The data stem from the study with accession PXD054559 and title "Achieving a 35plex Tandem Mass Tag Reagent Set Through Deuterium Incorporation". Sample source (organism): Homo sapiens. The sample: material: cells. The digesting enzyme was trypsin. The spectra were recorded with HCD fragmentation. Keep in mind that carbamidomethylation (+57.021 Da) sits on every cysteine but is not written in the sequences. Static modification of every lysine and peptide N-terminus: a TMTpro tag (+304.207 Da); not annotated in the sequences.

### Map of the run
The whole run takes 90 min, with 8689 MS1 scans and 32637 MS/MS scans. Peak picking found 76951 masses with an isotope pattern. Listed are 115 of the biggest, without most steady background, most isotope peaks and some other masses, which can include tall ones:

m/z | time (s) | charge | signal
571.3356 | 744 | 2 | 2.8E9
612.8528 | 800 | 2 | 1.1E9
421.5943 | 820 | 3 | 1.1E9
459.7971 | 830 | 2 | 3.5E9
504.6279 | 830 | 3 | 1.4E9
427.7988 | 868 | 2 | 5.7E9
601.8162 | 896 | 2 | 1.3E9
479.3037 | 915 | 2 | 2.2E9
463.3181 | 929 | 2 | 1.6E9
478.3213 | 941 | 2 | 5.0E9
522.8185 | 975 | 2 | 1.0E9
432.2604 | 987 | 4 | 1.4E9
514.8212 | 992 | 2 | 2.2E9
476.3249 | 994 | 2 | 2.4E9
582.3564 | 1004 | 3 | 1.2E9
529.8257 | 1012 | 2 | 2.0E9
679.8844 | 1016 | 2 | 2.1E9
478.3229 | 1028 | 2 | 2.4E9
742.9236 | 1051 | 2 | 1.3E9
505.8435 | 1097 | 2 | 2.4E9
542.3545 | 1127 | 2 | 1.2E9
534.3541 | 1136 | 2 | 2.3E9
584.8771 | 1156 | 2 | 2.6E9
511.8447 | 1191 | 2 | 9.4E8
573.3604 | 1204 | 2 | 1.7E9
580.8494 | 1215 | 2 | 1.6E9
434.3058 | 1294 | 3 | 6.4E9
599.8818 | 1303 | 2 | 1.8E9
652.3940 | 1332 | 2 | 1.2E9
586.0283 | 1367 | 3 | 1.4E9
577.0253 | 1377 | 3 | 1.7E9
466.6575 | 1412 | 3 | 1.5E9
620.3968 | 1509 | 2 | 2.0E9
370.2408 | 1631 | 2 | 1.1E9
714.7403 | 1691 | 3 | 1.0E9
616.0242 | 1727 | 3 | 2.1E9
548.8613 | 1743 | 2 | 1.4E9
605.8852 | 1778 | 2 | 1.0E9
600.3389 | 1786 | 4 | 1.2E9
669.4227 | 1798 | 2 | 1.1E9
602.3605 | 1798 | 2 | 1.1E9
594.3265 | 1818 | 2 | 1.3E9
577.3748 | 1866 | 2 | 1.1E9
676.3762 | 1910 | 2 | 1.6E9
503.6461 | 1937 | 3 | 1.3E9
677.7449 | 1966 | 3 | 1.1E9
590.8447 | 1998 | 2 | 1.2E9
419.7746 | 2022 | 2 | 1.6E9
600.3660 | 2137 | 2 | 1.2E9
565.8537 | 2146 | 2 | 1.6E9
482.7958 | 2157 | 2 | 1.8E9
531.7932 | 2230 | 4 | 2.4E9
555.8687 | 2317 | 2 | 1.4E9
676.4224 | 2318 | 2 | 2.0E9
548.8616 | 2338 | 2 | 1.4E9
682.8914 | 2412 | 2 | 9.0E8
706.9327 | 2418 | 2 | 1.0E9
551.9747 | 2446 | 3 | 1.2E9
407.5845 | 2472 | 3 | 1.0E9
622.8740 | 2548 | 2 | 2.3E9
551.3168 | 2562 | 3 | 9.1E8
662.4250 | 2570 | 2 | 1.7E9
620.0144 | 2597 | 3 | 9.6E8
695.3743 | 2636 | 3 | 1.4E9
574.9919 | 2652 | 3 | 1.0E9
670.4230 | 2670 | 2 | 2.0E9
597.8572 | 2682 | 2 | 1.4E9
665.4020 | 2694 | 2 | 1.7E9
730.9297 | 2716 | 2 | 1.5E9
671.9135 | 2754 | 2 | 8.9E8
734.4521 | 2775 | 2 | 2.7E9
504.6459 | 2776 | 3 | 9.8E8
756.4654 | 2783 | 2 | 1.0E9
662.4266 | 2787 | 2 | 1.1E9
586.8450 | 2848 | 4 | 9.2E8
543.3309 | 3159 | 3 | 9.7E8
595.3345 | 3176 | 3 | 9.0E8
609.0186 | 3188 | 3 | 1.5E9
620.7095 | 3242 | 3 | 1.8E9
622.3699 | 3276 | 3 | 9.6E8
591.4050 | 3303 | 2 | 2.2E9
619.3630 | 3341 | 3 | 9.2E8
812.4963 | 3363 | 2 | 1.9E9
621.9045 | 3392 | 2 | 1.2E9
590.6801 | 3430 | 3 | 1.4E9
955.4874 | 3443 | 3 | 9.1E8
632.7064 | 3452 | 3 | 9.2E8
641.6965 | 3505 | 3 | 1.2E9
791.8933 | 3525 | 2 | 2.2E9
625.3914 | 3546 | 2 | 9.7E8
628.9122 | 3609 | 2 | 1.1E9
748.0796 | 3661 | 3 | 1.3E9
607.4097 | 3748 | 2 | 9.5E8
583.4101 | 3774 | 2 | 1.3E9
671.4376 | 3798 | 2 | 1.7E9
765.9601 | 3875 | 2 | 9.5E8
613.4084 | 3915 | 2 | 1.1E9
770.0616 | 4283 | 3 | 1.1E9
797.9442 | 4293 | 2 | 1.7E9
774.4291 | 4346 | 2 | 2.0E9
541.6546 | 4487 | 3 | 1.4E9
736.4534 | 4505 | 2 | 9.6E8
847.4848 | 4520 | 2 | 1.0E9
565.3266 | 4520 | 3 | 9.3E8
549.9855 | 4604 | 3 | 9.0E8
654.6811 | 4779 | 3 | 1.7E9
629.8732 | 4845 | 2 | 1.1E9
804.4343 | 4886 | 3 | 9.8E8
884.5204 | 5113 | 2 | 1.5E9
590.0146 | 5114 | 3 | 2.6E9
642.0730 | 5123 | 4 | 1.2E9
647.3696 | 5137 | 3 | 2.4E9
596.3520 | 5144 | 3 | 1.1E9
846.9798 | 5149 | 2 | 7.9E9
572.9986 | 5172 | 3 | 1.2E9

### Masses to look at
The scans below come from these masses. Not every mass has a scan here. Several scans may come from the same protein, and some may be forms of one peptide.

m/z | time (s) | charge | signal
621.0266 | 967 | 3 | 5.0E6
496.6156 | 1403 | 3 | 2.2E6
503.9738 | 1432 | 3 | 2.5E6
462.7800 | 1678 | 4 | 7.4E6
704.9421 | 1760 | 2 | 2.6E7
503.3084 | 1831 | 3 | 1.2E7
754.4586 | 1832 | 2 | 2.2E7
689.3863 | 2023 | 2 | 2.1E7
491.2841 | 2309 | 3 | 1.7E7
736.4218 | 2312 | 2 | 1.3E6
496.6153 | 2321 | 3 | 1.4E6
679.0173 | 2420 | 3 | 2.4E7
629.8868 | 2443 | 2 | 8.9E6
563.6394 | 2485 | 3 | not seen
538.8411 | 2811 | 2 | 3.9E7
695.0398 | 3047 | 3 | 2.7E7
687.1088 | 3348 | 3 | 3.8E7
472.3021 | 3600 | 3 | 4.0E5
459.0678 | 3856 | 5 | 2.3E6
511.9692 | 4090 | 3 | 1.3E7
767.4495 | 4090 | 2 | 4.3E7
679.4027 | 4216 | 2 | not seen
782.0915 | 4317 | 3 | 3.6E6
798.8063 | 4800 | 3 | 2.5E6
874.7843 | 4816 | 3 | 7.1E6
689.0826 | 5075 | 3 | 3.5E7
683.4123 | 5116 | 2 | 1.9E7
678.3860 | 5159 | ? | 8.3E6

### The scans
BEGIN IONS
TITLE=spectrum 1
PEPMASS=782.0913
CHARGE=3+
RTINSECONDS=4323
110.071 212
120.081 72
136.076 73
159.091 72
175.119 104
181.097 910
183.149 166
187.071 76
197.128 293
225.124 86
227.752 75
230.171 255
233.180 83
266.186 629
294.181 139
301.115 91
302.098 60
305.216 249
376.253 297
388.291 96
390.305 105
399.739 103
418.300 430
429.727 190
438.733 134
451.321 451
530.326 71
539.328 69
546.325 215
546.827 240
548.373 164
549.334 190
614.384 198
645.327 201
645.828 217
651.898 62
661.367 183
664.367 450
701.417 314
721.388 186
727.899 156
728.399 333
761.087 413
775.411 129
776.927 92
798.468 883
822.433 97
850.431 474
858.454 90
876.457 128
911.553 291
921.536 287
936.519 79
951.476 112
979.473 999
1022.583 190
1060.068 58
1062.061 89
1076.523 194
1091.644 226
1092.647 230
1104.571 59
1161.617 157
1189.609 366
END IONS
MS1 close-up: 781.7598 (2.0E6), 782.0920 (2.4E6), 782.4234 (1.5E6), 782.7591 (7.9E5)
What each peak is: 979.473 = b6; 798.468 = y4; 850.431 = b5; 451.321 = y1; 664.367 = b3; 418.300 = b1; 1189.609 = b8; 701.417 = y3; 911.553 = y5; 305.216 = whole tag; 1092.647 = y7-64+i; 1091.644 = y7-64; 614.384 = y2; 1076.523 = b7; 549.334 = b2; 721.388 = b4; 1161.617 = a8; 951.476 = a6; 390.305 = a1; 399.739 = y4^2; 822.433 = a5; 136.076 = immonium Y; 302.098 = internal DGE
Interpretation: LMDGEEPLPM[Oxidation]LPSYK (confidence 0.90)

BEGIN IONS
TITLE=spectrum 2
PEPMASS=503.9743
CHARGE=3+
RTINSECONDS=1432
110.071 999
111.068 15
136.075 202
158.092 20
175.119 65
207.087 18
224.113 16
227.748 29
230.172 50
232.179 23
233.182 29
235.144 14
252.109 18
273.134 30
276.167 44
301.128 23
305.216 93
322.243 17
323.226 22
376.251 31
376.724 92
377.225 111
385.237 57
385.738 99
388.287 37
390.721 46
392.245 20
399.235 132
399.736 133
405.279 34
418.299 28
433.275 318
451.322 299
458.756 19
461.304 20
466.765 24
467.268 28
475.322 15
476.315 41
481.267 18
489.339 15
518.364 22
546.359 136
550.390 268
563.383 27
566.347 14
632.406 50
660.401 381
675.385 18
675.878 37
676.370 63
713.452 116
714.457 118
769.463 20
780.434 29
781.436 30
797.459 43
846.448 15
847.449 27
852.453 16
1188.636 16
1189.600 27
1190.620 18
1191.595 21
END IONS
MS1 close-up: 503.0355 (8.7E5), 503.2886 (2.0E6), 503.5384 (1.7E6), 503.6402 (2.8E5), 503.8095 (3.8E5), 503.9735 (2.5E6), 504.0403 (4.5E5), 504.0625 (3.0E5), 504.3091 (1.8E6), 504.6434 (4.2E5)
What each peak is: 110.071 = immonium H; 660.401 = b3; 433.275 = b1; 451.322 = y1; 550.390 = y2; 136.075 = immonium Y; 546.359 = b2; 399.736 = b4^2+i; 399.235 = b4^2; 713.452 = y3; 305.216 = whole tag; 632.406 = a3; 390.721 = b4-17^2; 797.459 = b4; 405.279 = a1; 273.134 = internal HY-28; 780.434 = b4-17; 301.128 = internal HY; 518.364 = a2; 769.463 = a4; 252.109 = internal NH; 224.113 = internal NH-28
Interpretation: QLNHYVK (confidence 0.99)

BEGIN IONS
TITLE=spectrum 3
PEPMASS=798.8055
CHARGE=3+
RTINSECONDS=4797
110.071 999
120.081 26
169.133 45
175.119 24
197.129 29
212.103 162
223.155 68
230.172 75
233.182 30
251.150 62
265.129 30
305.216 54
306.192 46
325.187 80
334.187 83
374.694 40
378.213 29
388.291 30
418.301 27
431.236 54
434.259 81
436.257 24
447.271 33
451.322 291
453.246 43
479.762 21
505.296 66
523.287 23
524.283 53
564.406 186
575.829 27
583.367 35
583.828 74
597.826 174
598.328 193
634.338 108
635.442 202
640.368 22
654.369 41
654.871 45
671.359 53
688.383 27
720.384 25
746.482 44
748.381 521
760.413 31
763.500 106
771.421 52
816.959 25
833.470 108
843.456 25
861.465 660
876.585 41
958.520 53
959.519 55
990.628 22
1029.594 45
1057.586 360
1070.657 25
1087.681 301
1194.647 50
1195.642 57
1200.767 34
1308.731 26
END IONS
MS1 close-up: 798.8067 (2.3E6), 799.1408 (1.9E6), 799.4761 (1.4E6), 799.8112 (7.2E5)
What each peak is: 110.071 = immonium H; 861.465 = b5; 748.381 = b4; 1057.586 = b7; 1087.681 = y7; 451.322 = y1; 635.442 = y3; 598.328 = b8^2+i; 564.406 = y2; 597.826 = b8^2; 212.103 = internal PN; 634.338 = b3; 833.470 = a5; 763.500 = y4; 334.187 = internal PVH; 434.259 = b1; 325.187 = internal NIP; 223.155 = internal HL-28; 505.296 = b2; 251.150 = internal HL; 1195.642 = b8+i; 959.519 = b6+i; 305.216 = whole tag; 958.520 = b6; 524.283 = internal PNIQA; 1194.647 = b8; 169.133 = internal PV-28; 654.871 = b9^2+i; 1029.594 = a7; 746.482 = y4-17; 453.246 = internal PNIQ; 876.585 = y5; 654.369 = b9^2; 1200.767 = y8; 447.271 = internal IPVH; 197.129 = internal PV; 1070.657 = y7-17; 843.456 = b5-18; 720.384 = a4; 990.628 = y6
Interpretation: EAENIPVHLPNIQALK (confidence 0.99)

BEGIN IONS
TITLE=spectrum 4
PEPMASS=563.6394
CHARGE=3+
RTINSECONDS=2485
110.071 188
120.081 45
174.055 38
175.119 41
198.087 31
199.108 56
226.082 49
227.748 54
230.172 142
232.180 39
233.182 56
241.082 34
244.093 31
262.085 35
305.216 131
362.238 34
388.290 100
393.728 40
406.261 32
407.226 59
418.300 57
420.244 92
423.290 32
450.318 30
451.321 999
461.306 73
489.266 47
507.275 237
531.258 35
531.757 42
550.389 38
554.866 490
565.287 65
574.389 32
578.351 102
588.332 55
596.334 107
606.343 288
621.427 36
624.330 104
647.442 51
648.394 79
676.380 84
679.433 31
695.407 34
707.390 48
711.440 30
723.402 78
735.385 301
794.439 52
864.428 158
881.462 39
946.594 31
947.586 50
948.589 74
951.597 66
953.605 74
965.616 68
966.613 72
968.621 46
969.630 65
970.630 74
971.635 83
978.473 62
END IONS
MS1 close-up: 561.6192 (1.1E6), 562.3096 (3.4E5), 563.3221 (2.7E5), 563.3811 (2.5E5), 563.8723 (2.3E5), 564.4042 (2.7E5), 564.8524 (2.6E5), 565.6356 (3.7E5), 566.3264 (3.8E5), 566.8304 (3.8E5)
What each peak is: 451.321 = y1; 735.385 = b4; 606.343 = b3; 507.275 = b2; 864.428 = b5; 305.216 = whole tag; 578.351 = a3; 420.244 = b1; 978.473 = b6; 588.332 = b3-18; 647.442 = y3-64; 707.390 = a4; 489.266 = b2-18; 711.440 = y3
Interpretation: DSVEENM[Oxidation]LK (confidence 0.99)

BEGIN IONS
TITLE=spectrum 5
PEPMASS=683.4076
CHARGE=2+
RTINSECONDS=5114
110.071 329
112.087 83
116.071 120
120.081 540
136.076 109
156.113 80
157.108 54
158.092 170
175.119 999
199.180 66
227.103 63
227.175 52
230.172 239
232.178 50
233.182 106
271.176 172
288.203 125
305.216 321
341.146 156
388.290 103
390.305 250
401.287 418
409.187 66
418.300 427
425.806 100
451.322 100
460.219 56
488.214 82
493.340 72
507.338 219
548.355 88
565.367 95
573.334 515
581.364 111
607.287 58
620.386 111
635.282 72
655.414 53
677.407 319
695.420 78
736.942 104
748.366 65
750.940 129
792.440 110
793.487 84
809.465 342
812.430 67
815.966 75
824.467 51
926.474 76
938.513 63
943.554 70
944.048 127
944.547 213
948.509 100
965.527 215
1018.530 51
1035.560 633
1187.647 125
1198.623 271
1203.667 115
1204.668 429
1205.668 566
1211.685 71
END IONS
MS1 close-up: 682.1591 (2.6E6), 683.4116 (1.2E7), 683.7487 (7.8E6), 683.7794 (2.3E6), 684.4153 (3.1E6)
What each peak is: 175.119 = y1; 120.081 = immonium F; 573.334 = y5; 418.300 = b1; 401.287 = y3; 305.216 = whole tag; 390.305 = a1; 965.527 = b6; 271.176 = y2-17; 158.092 = y1-17; 288.203 = y2; 948.509 = y8; 565.367 = b2; 112.087 = immonium R-17; 157.108 = y1-18
Interpretation: LFLDGDILR (confidence 0.99)

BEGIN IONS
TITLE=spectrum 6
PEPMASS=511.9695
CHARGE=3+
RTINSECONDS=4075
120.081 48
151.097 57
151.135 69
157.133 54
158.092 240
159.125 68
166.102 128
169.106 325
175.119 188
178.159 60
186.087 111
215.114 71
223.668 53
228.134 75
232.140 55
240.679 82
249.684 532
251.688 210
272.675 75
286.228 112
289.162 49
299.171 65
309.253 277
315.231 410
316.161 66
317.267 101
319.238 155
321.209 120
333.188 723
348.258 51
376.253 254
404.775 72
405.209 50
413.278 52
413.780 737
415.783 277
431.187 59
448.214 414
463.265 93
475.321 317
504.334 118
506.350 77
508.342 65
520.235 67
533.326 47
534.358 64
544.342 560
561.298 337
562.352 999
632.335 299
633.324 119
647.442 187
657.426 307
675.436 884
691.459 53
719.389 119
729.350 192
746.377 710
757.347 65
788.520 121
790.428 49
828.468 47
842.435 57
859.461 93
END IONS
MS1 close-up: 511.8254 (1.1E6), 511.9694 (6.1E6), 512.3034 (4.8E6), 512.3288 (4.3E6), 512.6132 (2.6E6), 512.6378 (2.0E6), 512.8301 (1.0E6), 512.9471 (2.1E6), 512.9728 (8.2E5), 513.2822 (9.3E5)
What each peak is: 562.352 = b3; 675.436 = b4; 333.188 = y3; 746.377 = y7; 544.342 = b3-18; 448.214 = y4; 561.298 = y5; 475.321 = b2; 657.426 = b4-18; 632.335 = y6; 376.253 = b1; 158.092 = y1-17; 729.350 = y7-17; 175.119 = y1; 647.442 = a4; 788.520 = b5; 186.087 = internal NA; 859.461 = y8; 228.134 = internal IN; 215.114 = y2-17; 316.161 = y3-17; 299.171 = internal INA; 534.358 = a3; 431.187 = y4-17; 842.435 = y8-17; 232.140 = y2; 413.278 = internal VSLI; 348.258 = a1
Interpretation: AVSLINAIDTGR (confidence 0.99)

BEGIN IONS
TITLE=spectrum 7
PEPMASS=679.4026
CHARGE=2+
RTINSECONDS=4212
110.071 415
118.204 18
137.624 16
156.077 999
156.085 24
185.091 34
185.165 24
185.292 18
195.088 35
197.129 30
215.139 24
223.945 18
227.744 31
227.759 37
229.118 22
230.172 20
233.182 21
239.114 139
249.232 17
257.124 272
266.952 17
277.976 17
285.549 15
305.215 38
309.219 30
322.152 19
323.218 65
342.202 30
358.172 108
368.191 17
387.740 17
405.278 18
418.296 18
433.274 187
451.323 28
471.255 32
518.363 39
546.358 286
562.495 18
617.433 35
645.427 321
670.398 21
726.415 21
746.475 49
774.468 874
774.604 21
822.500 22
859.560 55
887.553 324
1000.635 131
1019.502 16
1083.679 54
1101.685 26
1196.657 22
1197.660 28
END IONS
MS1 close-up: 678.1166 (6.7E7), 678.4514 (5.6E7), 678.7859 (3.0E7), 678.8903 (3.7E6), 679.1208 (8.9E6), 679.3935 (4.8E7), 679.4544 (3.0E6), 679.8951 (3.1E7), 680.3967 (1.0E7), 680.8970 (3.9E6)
What each peak is: 156.077 = y1; 774.468 = b4; 110.071 = immonium H; 887.553 = b5; 645.427 = b3; 546.358 = b2; 257.124 = y2; 433.274 = b1; 239.114 = y2-18; 1000.635 = b6; 358.172 = y3; 859.560 = a5; 1083.679 = b7-18; 746.475 = a4; 518.363 = a2; 305.215 = whole tag; 617.433 = a3; 471.255 = y4; 342.202 = internal LVE; 197.129 = internal LT-18; 1101.685 = b7; 215.139 = internal LT; 229.118 = internal VE; 670.398 = precursor-18^2; 405.278 = a1
Interpretation: QLVEILTTH (confidence 0.99)

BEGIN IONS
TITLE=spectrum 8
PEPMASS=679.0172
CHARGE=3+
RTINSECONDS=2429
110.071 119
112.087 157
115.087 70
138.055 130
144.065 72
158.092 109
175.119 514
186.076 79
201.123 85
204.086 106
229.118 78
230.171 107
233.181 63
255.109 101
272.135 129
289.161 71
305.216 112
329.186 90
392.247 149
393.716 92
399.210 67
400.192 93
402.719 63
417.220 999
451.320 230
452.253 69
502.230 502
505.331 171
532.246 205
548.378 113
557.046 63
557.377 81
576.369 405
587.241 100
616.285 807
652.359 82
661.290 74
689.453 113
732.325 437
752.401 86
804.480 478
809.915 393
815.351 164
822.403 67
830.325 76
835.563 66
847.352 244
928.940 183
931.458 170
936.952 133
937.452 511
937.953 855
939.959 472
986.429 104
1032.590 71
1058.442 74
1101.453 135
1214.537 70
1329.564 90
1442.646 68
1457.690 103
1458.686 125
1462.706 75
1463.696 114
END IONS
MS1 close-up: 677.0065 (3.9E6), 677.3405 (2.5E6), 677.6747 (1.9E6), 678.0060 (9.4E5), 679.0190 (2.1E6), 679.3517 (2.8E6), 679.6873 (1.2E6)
What each peak is: 417.220 = y3; 616.285 = y10^2; 175.119 = y1; 502.230 = y8^2; 804.480 = b5; 732.325 = y6; 576.369 = b3; 809.915 = b12^2; 847.352 = y7; 532.246 = y4; 505.331 = b2; 112.087 = immonium R-17; 392.247 = b1; 1101.453 = y9-17; 272.135 = y2-17; 548.378 = a3; 689.453 = b4; 305.216 = whole tag; 158.092 = y1-17; 986.429 = y8-17; 400.192 = y3-17; 1329.564 = y11-17; 752.401 = b11^2; 201.123 = internal LD-28; 652.359 = b9^2; 229.118 = internal LD; 830.325 = y7-17; 661.290 = y5; 1032.590 = b7; 289.161 = y2; 1214.537 = y10-17; 1442.646 = y12-17; 822.403 = y14^2; 399.210 = y3-18
Interpretation: SLALDIDRDAEDQNR (confidence 0.99)

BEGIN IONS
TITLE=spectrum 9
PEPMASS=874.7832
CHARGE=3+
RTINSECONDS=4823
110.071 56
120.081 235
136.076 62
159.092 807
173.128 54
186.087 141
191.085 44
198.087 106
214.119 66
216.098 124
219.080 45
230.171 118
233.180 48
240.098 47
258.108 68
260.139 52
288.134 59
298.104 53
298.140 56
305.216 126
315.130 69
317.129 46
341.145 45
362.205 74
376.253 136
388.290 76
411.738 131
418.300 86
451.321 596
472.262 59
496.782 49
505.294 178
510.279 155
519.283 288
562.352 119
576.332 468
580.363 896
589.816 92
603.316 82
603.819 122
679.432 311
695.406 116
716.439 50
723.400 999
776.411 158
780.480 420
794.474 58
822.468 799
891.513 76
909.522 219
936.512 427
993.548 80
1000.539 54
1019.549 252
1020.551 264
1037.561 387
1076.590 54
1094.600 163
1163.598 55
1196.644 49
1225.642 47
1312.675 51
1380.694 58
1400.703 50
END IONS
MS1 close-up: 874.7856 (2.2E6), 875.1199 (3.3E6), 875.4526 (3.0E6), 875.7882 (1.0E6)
What each peak is: 723.400 = b4; 580.363 = y2; 159.092 = immonium W; 822.468 = b5; 451.321 = y1; 576.332 = b3; 936.512 = b6; 780.480 = y4; 1037.561 = b7; 679.432 = y3; 1020.551 = b7-18+i; 1019.549 = b7-18; 120.081 = immonium F; 909.522 = y5; 505.294 = b2; 1094.600 = y7; 186.087 = internal GQ; 376.253 = b1; 305.216 = whole tag; 216.098 = internal NT; 562.352 = y2-18; 695.406 = a4; 198.087 = internal NT-18; 891.513 = y5-18; 315.130 = internal GQE; 258.108 = internal QE; 214.119 = internal VN; 288.134 = internal TW; 794.474 = a5; 1076.590 = y7-18; 260.139 = internal TW-28; 1312.675 = y9; 1225.642 = y8; 240.098 = internal QE-18; 317.129 = internal MGQ; 219.080 = internal SM; 191.085 = internal SM-28
Interpretation: AEAFVNTWSSMGQETVEK (confidence 0.99)

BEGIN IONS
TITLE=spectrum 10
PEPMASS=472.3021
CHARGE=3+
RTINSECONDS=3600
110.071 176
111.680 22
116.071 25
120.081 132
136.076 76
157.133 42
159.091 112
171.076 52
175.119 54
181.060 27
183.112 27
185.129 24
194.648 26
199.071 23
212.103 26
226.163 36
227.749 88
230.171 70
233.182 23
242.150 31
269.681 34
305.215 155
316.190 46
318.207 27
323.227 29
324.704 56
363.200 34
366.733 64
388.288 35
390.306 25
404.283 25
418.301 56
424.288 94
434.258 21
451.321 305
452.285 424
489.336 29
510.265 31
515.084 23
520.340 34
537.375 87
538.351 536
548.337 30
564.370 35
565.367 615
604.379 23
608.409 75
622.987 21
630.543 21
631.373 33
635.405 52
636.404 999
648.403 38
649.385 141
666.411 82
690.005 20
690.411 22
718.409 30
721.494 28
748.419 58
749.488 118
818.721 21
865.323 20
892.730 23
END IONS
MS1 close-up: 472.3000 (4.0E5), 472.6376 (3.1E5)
What each peak is: 636.404 = b3; 565.367 = b2; 538.351 = y2; 452.285 = b1; 451.321 = y1; 305.215 = whole tag; 649.385 = y3-17; 120.081 = immonium F; 749.488 = b4; 424.288 = a1; 537.375 = a2; 666.411 = y3; 608.409 = a3; 324.704 = y3-18^2; 157.133 = internal LA-28; 648.403 = y3-18; 226.163 = y1^2; 269.681 = y2^2; 520.340 = y2-18; 242.150 = internal LQ; 721.494 = a4; 185.129 = internal LA
Interpretation: FLALQSK (confidence 0.95)

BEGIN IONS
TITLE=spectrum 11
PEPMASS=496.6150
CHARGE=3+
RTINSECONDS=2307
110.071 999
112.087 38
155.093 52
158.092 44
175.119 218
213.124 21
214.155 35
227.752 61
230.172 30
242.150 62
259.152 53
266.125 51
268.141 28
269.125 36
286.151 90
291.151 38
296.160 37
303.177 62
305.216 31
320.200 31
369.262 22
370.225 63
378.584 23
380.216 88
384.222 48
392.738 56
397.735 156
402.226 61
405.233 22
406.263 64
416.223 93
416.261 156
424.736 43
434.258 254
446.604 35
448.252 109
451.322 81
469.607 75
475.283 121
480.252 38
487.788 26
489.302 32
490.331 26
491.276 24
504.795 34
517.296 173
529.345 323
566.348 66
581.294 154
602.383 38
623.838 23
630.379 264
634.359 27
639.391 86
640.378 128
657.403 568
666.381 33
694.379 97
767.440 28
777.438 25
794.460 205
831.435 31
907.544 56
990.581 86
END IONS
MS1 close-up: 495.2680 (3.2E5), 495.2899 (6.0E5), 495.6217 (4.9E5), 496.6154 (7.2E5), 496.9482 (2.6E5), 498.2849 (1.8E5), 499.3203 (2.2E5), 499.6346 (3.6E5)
What each peak is: 110.071 = immonium H; 657.403 = y5; 529.345 = y4; 630.379 = b3-64; 434.258 = b1; 175.119 = y1; 794.460 = y6; 517.296 = b2-64; 416.261 = y3; 397.735 = y6^2; 581.294 = b2; 640.378 = y5-17; 475.283 = precursor-64^3; 694.379 = b3; 416.223 = b4^2; 286.151 = y2-17; 990.581 = y8-64; 406.263 = a1; 303.177 = y2; 242.150 = internal QI; 907.544 = y7; 266.125 = internal HQ; 158.092 = y1-17; 112.087 = immonium R-17; 480.252 = b5^2; 214.155 = internal QI-28; 666.381 = a3; 305.216 = whole tag; 831.435 = b4; 767.440 = b4-64; 777.438 = y6-17
Interpretation: EM[Oxidation]LHQIIQR (confidence 0.99)

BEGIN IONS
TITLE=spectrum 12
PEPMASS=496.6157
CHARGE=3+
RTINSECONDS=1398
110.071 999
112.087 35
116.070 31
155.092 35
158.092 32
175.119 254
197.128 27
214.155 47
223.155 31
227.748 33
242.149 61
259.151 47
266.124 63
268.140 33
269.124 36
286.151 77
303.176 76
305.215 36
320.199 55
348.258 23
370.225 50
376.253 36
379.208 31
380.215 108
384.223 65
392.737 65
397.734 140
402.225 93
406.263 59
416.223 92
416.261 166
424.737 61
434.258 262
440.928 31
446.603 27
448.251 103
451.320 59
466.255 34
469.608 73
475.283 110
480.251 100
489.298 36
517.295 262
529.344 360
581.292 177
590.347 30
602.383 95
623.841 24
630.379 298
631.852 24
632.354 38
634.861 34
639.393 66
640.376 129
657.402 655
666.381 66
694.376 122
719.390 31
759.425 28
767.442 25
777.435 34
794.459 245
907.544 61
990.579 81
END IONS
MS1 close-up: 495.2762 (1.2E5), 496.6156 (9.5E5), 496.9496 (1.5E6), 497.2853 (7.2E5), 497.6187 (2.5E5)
Same precursor as scan 11, but 15 min earlier. Shared peaks include that scan's y1, y2, y3, y4, y5, y6, y6^2 and y7.
What each peak is: 110.071 = immonium H; 657.402 = y5; 529.344 = y4; 630.379 = b3-64; 434.258 = b1; 517.295 = b2-64; 175.119 = y1; 794.459 = y6; 581.292 = b2; 416.261 = y3; 397.734 = y6^2; 640.376 = y5-17; 694.376 = b3; 475.283 = precursor-64^3; 480.251 = b5^2; 416.223 = b4^2; 990.579 = y8-64; 286.151 = y2-17; 303.176 = y2; 666.381 = a3; 266.124 = internal HQ; 242.149 = internal QI; 907.544 = y7; 406.263 = a1; 214.155 = internal QI-28; 305.215 = whole tag; 112.087 = immonium R-17; 777.435 = y6-17; 158.092 = y1-17; 379.208 = internal LHQ
Interpretation: EM[Oxidation]LHQIIQR (confidence 0.99)

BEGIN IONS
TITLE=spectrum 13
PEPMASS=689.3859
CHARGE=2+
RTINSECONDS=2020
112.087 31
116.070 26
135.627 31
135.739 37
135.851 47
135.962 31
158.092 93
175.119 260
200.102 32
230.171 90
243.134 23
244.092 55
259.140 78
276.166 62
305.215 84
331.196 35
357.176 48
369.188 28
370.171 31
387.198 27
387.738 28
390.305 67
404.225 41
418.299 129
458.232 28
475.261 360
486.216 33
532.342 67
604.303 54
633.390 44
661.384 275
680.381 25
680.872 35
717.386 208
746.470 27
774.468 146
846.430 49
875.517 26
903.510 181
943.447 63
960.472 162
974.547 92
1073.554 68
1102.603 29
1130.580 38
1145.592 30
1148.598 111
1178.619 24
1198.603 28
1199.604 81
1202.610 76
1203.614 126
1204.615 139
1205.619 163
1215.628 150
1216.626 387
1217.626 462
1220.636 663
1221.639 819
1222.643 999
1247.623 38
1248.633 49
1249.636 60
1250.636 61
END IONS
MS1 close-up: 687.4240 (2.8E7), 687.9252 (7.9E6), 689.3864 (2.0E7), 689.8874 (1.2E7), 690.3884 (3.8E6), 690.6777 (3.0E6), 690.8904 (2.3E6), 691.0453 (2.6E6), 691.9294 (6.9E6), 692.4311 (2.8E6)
What each peak is: 475.261 = y4; 661.384 = b3; 175.119 = y1; 717.386 = y6; 903.510 = b5; 960.472 = y8; 774.468 = b4; 418.299 = b1; 158.092 = y1-17; 974.547 = b6; 305.215 = whole tag; 259.140 = y2-17; 532.342 = b2; 390.305 = a1; 943.447 = y8-17; 276.166 = y2; 604.303 = y5; 846.430 = y7; 357.176 = internal NEL; 633.390 = a3; 404.225 = y3; 680.872 = precursor-17^2; 486.216 = internal NELE; 112.087 = immonium R-17; 1102.603 = b7; 458.232 = y4-17; 387.198 = y3-17; 746.470 = a4; 875.517 = a5; 680.381 = precursor-18^2
Interpretation: LNELEAQTR (confidence 0.99)

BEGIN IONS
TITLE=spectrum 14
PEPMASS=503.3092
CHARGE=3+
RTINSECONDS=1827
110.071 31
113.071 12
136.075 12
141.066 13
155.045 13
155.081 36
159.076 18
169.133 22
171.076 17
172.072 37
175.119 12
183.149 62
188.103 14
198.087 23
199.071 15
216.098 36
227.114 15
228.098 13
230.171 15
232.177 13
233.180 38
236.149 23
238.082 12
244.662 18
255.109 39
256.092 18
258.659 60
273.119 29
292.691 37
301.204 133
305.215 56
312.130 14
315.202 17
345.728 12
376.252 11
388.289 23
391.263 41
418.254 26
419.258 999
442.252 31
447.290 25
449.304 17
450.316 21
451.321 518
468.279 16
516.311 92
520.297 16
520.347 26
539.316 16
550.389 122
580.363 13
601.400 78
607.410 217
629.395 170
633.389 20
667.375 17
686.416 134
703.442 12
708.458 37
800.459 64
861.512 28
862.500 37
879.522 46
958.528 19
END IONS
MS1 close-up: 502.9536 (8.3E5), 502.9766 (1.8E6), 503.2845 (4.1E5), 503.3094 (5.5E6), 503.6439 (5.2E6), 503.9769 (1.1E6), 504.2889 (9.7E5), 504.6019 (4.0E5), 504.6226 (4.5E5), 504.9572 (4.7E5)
What each peak is: 419.258 = b1; 451.321 = y1; 607.410 = y3; 629.395 = b3; 686.416 = b4; 550.389 = y2; 516.311 = b2; 601.400 = a3; 800.459 = b5; 305.215 = whole tag; 879.522 = y6; 391.263 = a1; 255.109 = internal GNT-18; 862.500 = y6-17; 708.458 = y4; 172.072 = internal GN; 216.098 = internal NT; 273.119 = internal GNT; 861.512 = y6-18; 198.087 = internal NT-18; 958.528 = b7; 159.076 = internal TG; 188.103 = internal NT-28; 141.066 = internal TG-18; 345.728 = y4-18^2
Interpretation: NPIGNTGVK (confidence 0.99)

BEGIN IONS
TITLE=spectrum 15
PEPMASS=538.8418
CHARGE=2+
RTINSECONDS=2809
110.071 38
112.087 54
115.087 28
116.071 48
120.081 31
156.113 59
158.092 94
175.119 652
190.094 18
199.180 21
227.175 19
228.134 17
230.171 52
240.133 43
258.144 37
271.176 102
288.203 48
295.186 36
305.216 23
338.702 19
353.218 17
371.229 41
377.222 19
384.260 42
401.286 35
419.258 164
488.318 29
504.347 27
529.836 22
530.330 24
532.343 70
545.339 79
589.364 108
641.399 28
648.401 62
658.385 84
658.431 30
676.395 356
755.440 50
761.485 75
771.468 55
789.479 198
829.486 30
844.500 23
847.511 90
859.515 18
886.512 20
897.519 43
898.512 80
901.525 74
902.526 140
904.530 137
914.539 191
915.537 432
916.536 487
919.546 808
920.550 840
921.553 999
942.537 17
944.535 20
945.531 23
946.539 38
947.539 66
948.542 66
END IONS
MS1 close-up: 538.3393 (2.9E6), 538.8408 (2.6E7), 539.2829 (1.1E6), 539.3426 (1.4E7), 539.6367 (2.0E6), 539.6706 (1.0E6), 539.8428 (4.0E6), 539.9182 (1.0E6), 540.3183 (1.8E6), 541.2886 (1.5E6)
What each peak is: 175.119 = y1; 676.395 = b4; 789.479 = b5; 419.258 = b1; 589.364 = b3; 271.176 = y2-17; 158.092 = y1-17; 658.385 = b4-18; 545.339 = y5; 761.485 = a5; 532.343 = b2; 648.401 = a4; 771.468 = b5-18; 112.087 = immonium R-17; 288.203 = y2; 240.133 = internal IGS-18; 384.260 = y3-17; 371.229 = internal IGSL; 258.144 = internal IGS; 401.286 = y3; 488.318 = y4; 641.399 = y6-17; 504.347 = a2; 530.330 = precursor-17^2; 305.216 = whole tag; 529.836 = precursor-18^2
Interpretation: NIGSLLR (confidence 0.90); alternatively NIGSIIR (confidence 0.05)
Mass alone cannot separate the I and L versions.

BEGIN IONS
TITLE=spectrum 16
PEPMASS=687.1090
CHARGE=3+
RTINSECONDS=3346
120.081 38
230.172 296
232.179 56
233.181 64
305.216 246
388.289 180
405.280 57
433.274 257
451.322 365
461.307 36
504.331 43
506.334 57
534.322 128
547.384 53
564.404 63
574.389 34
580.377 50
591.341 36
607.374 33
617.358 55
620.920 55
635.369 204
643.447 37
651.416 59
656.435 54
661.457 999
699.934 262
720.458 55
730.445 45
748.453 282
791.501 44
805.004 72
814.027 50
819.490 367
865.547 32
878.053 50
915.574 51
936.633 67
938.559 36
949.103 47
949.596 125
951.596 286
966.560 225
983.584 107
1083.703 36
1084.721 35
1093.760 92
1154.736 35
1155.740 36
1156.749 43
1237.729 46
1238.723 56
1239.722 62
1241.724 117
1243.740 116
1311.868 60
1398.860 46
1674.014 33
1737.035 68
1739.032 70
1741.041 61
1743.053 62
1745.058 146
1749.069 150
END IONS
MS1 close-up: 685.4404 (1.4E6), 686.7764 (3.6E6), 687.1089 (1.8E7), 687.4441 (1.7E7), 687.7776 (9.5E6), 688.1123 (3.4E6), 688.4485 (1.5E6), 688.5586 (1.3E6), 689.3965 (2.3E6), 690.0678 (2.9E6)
What each peak is: 661.457 = y3; 819.490 = b5; 451.322 = y1; 748.453 = b4; 699.934 = b7^2; 433.274 = b1; 305.216 = whole tag; 966.560 = b6; 635.369 = b3; 534.322 = b2; 1093.760 = y4; 805.004 = b9^2; 564.404 = y2; 1311.868 = y6; 651.416 = internal AFK; 405.280 = a1; 617.358 = b3-18; 720.458 = a4; 620.920 = y5^2; 656.435 = y6^2; 547.384 = y4^2; 580.377 = internal FK; 814.027 = y9^2; 1398.860 = b7; 730.445 = b4-18; 791.501 = a5; 120.081 = immonium F; 643.447 = y3-18; 938.559 = a6; 607.374 = a3
Interpretation: QTTLAFKPIK (confidence 0.99)

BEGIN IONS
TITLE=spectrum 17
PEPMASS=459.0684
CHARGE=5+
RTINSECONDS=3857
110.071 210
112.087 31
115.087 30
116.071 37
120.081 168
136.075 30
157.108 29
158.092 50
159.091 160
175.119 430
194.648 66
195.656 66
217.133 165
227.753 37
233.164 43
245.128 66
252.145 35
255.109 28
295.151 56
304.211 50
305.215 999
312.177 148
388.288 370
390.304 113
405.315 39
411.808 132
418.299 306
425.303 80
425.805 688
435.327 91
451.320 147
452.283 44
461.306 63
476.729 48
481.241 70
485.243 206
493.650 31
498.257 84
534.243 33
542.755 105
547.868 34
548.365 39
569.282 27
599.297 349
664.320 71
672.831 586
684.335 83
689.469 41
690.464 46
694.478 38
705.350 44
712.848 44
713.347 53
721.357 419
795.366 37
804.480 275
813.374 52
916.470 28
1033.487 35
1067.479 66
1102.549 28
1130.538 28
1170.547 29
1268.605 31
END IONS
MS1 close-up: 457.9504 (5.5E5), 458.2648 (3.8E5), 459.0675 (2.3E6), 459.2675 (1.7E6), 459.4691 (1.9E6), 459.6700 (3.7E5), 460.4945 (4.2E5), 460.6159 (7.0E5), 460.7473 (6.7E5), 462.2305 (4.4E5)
What each peak is: 305.215 = whole tag; 425.805 = b2^2; 672.831 = y9^2; 175.119 = y1; 721.357 = y10^2; 599.297 = y8^2; 418.299 = b1; 110.071 = immonium H; 485.243 = y6^2; 120.081 = immonium F; 217.133 = internal PF-28; 159.091 = immonium W; 312.177 = y2; 390.304 = a1; 542.755 = y7^2; 498.257 = y3; 684.335 = y4; 664.320 = y9-17^2; 481.241 = y10^3; 1067.479 = y7-17; 245.128 = internal PF; 295.151 = y2-17; 713.347 = y10-17^2+i; 813.374 = y5; 158.092 = y1-17; 476.729 = y6-17^2; 712.848 = y10-17^2; 548.365 = b4^2+i; 795.366 = y5-18; 547.868 = b4^2; 534.243 = y7-17^2; 112.087 = immonium R-17; 493.650 = b7^3; 157.108 = y1-18
Interpretation: LKPFIDREWWHR (confidence 0.99)

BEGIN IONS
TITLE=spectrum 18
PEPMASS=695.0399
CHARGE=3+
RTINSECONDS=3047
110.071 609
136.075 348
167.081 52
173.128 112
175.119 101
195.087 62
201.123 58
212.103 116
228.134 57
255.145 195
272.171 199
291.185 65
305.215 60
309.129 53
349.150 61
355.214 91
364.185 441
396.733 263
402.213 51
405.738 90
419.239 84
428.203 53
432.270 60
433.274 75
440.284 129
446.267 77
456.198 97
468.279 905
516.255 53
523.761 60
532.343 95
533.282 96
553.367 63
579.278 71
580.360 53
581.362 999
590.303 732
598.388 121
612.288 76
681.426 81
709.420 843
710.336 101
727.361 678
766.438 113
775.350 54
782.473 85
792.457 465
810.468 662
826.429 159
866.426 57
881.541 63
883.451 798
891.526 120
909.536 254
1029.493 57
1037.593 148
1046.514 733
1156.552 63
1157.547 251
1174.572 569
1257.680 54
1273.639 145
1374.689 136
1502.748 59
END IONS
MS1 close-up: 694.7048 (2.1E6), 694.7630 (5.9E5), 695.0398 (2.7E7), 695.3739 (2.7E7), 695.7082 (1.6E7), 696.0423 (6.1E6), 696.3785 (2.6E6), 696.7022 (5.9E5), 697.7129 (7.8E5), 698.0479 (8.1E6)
What each peak is: 581.362 = b2; 468.279 = b1; 709.420 = b3; 883.451 = y8; 1046.514 = y9; 590.303 = y5; 727.361 = y6; 810.468 = b4; 110.071 = immonium H; 1174.572 = y10; 792.457 = b4-18; 364.185 = y6^2; 136.075 = immonium Y; 909.536 = b5; 1157.547 = y10-17; 272.171 = y2; 255.145 = y2-17; 826.429 = y7; 1037.593 = b6; 1273.639 = y11; 1374.689 = y12; 440.284 = a1; 891.526 = b5-18; 173.128 = internal TV-28; 710.336 = y6-17; 175.119 = y1; 456.198 = internal HGNF; 533.282 = y4; 782.473 = a4; 419.239 = y3; 681.426 = a3; 579.278 = y10-17^2; 553.367 = a2; 881.541 = a5; 195.087 = internal HG; 349.150 = internal QYG; 305.215 = whole tag; 523.761 = y9^2; 1502.748 = y13; 201.123 = internal TV; 1029.493 = y9-17; 228.134 = internal VQ; 866.426 = y8-17; 1257.680 = b8; 516.255 = y4-17; 309.129 = internal HGN; 402.213 = y3-17
Interpretation: YLQTVQYGVHGNFPR (confidence 0.99)

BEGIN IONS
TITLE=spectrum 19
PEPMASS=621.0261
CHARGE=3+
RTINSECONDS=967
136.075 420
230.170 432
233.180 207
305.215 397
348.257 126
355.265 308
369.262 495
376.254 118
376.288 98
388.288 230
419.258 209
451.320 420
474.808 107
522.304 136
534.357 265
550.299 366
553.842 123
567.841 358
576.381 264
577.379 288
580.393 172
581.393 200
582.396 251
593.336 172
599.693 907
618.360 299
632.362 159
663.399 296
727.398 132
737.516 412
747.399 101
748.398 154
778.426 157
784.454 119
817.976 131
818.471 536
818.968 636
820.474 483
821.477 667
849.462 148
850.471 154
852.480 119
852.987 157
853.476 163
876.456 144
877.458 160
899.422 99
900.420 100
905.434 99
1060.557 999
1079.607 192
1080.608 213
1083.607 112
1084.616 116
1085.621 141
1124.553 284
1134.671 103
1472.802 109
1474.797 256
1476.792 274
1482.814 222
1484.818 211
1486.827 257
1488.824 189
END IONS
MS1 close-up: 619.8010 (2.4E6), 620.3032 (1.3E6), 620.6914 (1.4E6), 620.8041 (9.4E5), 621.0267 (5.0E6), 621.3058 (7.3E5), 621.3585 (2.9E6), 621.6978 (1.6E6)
What each peak is: 1060.557 = y7-64; 599.693 = precursor-64^3; 369.262 = b1^2; 451.320 = y1; 737.516 = b1; 305.215 = whole tag; 567.841 = b5^2; 663.399 = y3-64; 1124.553 = y7; 534.357 = y2-64; 632.362 = b6^2; 778.426 = y4-64; 850.471 = y5-64+i; 849.462 = y5-64; 727.398 = y3; 474.808 = b3^2; 1134.671 = b5
Interpretation: KPNADEM[Oxidation]K (confidence 0.99)

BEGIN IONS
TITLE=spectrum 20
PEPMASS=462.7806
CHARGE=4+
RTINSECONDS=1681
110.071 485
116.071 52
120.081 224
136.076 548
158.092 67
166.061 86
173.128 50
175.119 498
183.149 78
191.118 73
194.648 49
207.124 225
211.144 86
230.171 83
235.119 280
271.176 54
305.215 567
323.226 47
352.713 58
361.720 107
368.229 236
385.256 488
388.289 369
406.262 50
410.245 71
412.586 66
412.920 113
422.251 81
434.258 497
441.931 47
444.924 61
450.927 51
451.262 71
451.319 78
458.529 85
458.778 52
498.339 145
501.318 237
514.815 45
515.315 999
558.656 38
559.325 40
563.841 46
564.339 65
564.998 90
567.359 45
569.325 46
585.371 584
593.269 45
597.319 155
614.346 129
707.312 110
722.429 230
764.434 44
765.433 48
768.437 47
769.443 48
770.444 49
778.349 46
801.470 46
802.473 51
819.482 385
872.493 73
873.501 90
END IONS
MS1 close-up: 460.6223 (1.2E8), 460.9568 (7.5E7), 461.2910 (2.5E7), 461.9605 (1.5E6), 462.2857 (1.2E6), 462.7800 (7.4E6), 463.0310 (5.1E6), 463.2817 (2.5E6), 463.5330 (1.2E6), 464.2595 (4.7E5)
What each peak is: 515.315 = b3^2; 585.371 = y5; 305.215 = whole tag; 136.076 = immonium Y; 175.119 = y1; 434.258 = b1; 385.256 = y3; 110.071 = immonium H; 819.482 = y7; 235.119 = internal PH; 368.229 = y3-17; 722.429 = y6; 207.124 = internal PH-28; 597.319 = b2; 498.339 = y4; 361.720 = y6^2; 211.144 = internal IP; 183.149 = internal IP-28; 451.262 = b6^3+i; 410.245 = y7^2; 158.092 = y1-17; 352.713 = y6-18^2; 271.176 = y2-17; 450.927 = b6^3; 406.262 = a1; 569.325 = a2; 801.470 = y7-18; 563.841 = b4^2; 567.359 = y5-18
Interpretation: EYKPHSIPLR (confidence 0.99)

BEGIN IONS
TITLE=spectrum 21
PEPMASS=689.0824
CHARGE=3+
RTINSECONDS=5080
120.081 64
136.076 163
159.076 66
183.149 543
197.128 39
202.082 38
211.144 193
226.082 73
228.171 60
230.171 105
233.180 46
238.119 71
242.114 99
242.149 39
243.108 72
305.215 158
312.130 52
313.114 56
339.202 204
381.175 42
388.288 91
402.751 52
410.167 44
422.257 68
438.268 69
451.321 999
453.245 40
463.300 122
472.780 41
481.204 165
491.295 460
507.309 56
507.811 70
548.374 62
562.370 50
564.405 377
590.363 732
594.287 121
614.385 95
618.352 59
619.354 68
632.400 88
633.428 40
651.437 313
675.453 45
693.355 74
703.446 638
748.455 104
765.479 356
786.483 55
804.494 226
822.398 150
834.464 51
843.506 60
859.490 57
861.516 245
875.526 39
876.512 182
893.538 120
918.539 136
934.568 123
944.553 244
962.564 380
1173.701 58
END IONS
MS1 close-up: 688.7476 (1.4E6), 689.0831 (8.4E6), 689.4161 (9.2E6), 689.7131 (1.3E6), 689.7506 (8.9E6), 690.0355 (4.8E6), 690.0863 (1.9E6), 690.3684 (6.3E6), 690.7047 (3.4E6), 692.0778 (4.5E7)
What each peak is: 451.321 = y1; 590.363 = b2; 703.446 = b3; 183.149 = internal PI-28; 491.295 = b1; 962.564 = b6; 564.405 = y2; 765.479 = y4; 651.437 = y3; 861.516 = b5; 944.553 = b6-18; 804.494 = b4; 339.202 = internal PIQ; 211.144 = internal PI; 876.512 = y5-17; 305.215 = whole tag; 934.568 = a6; 463.300 = a1; 893.538 = y5; 748.455 = y4-17; 243.108 = internal QN; 438.268 = y5-18^2; 159.076 = internal TG; 843.506 = b5-18; 786.483 = b4-18; 562.370 = a2; 675.453 = a3; 453.245 = internal PIQN; 633.428 = y3-18; 242.149 = internal IQ; 875.526 = y5-18; 202.082 = internal NS
Interpretation: WVLTGTPIQNSLK (confidence 0.99)

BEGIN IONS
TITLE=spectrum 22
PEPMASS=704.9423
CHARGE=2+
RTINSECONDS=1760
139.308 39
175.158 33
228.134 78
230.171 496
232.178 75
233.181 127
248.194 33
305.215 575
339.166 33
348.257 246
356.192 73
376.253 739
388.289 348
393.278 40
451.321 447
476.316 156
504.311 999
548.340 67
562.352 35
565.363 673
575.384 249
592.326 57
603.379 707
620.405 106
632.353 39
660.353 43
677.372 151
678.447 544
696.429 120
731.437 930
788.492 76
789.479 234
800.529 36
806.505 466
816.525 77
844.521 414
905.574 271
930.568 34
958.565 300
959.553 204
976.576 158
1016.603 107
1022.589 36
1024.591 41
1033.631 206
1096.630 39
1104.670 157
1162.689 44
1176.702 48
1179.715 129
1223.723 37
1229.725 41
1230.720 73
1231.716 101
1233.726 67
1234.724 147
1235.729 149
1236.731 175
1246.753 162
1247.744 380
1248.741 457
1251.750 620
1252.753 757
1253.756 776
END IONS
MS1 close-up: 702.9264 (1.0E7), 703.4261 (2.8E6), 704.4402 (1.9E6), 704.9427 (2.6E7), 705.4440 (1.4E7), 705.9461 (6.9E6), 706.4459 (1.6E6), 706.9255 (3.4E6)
What each peak is: 504.311 = b2; 731.437 = b4; 376.253 = b1; 603.379 = b3; 565.363 = y2; 305.215 = whole tag; 678.447 = y3; 806.505 = y4; 451.321 = y1; 844.521 = b5; 958.565 = b6; 905.574 = y5; 575.384 = a3; 348.257 = a1; 789.479 = y4-17; 1033.631 = y6; 476.316 = a2; 696.429 = precursor-17^2; 1016.603 = y6-17; 228.134 = internal QV; 816.525 = a5; 788.492 = y4-18; 356.192 = internal QVQ; 548.340 = y2-17; 930.568 = a6
Interpretation: AQVQLNK (confidence 0.99)

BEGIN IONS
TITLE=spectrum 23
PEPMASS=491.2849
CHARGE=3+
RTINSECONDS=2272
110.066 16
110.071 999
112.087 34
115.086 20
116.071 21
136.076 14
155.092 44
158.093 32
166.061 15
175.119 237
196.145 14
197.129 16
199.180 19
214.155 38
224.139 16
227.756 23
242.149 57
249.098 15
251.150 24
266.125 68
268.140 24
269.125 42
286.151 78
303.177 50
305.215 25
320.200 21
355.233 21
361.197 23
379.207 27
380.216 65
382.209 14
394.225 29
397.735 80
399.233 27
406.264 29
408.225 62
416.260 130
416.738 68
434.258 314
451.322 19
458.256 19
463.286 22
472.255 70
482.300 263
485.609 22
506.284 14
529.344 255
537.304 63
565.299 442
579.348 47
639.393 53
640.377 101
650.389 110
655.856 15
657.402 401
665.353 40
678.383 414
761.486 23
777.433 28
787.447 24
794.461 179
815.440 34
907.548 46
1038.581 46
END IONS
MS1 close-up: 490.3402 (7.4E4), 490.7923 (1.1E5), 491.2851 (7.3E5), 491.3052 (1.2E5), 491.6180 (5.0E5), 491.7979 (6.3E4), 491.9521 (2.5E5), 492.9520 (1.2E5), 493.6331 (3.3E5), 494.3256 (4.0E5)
Against scan 11, this peptide measures about 15.99 Da lighter. The peaks in common include scan 11's y1, y2, y3, y4, y5, y6, y6^2 and y7. Shifted by that mass, divided by the ion's charge: that scan's b2 to 565.299, b3 to 678.383, b4 to 815.440, b4^2 to 408.225, b5^2 to 472.255.
What each peak is: 110.071 = immonium H; 565.299 = b2; 678.383 = b3; 657.402 = y5; 434.258 = b1; 529.344 = y4; 175.119 = y1; 794.461 = y6; 416.260 = y3; 650.389 = a3; 640.377 = y5-17; 397.735 = y6^2; 286.151 = y2-17; 472.255 = b5^2; 266.125 = internal HQ; 537.304 = a2; 408.225 = b4^2; 242.149 = internal QI; 303.177 = y2; 907.548 = y7; 1038.581 = y8; 214.155 = internal QI-28; 815.440 = b4; 112.087 = immonium R-17; 158.093 = y1-17; 406.264 = a1; 777.433 = y6-17; 379.207 = internal LHQ; 399.233 = y3-17; 305.215 = whole tag; 787.447 = a4; 251.150 = internal LH; 485.609 = precursor-17^3; 355.233 = internal QII
Interpretation: EMLHQIIQR (confidence 0.99)

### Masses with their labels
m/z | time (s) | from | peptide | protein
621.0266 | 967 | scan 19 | KPNADEM[Oxidation]K | HLTF
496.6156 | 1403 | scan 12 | EM[Oxidation]LHQIIQR | TNFAIP8
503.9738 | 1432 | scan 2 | QLNHYVK | NSMCE2
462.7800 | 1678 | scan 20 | EYKPHSIPLR | KDM5C (or a close relative)
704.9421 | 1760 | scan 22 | AQVQLNK | TOP2A
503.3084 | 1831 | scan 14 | NPIGNTGVK | NLRP2
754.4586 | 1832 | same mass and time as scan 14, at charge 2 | NPIGNTGVK | NLRP2
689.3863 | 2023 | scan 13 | LNELEAQTR | KDM5C (or a close relative)
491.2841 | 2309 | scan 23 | EMLHQIIQR | TNFAIP8
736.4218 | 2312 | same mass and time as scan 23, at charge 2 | EMLHQIIQR | TNFAIP8
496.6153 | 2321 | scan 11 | EM[Oxidation]LHQIIQR | TNFAIP8
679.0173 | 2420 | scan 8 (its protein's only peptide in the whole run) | SLALDIDRDAEDQNR | BET1L (rests on one peptide)
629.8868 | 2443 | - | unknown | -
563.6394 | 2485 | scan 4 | DSVEENM[Oxidation]LK | HLTF
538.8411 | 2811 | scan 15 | NIGSLLR | KDM5C (or a close relative)
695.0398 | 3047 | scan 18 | YLQTVQYGVHGNFPR | HLTF
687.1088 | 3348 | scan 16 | QTTLAFKPIK | TOP2A
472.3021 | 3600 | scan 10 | FLALQSK | NSMCE2
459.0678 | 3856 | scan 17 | LKPFIDREWWHR | HLTF
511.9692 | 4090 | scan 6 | AVSLINAIDTGR | COMMD10
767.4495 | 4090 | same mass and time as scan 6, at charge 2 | AVSLINAIDTGR | COMMD10
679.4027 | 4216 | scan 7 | QLVEILTTH | NLRP2
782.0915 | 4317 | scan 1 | LMDGEEPLPM[Oxidation]LPSYK | TOP2A
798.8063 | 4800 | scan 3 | EAENIPVHLPNIQALK | KDM5C
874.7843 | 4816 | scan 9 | AEAFVNTWSSMGQETVEK | COMMD10
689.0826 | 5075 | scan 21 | WVLTGTPIQNSLK | HLTF
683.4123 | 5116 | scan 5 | LFLDGDILR | NLRP2 (or a close relative)
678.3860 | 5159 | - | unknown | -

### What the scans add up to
- Scans 1, 16 and 22: 3 peptides of DNA topoisomerase 2-alpha (TOP2A, P11388). These scans cover residues 419-425, 879-893 and 1277-1286 of its 1531 residues.
- Scans 2 and 10: 2 peptides of E3 SUMO-protein ligase NSE2 (NSMCE2, Q96MF7). These scans cover residues 74-80 and 108-114 of its 247 residues.
- Scans 3, 13, 15 and 20: 4 peptides of Lysine-specific demethylase 5C (KDM5C, P41229). These scans cover residues 72-80, 148-154, 189-198 and 1008-1023 of its 1560 residues. 3 of the peptides could also come from a close relative.
- Scans 4, 17, 18, 19 and 21: 5 peptides of Helicase-like transcription factor (HLTF, Q14527). These scans cover residues 13-27, 582-594, 605-616, 964-972 and 989-996 of its 1009 residues.
- Scans 5, 7 and 14: 3 peptides of NACHT, LRR and PYD domains-containing protein 2 (NLRP2, Q9NX02). These scans cover residues 54-62, 482-490 and 878-886 of its 1062 residues. 1 of the peptides could also come from a close relative.
- Scans 6 and 9: 2 peptides of COMM domain-containing protein 10 (COMMD10, Q9Y6G5). These scans cover residues 18-29 and 106-123 of its 202 residues.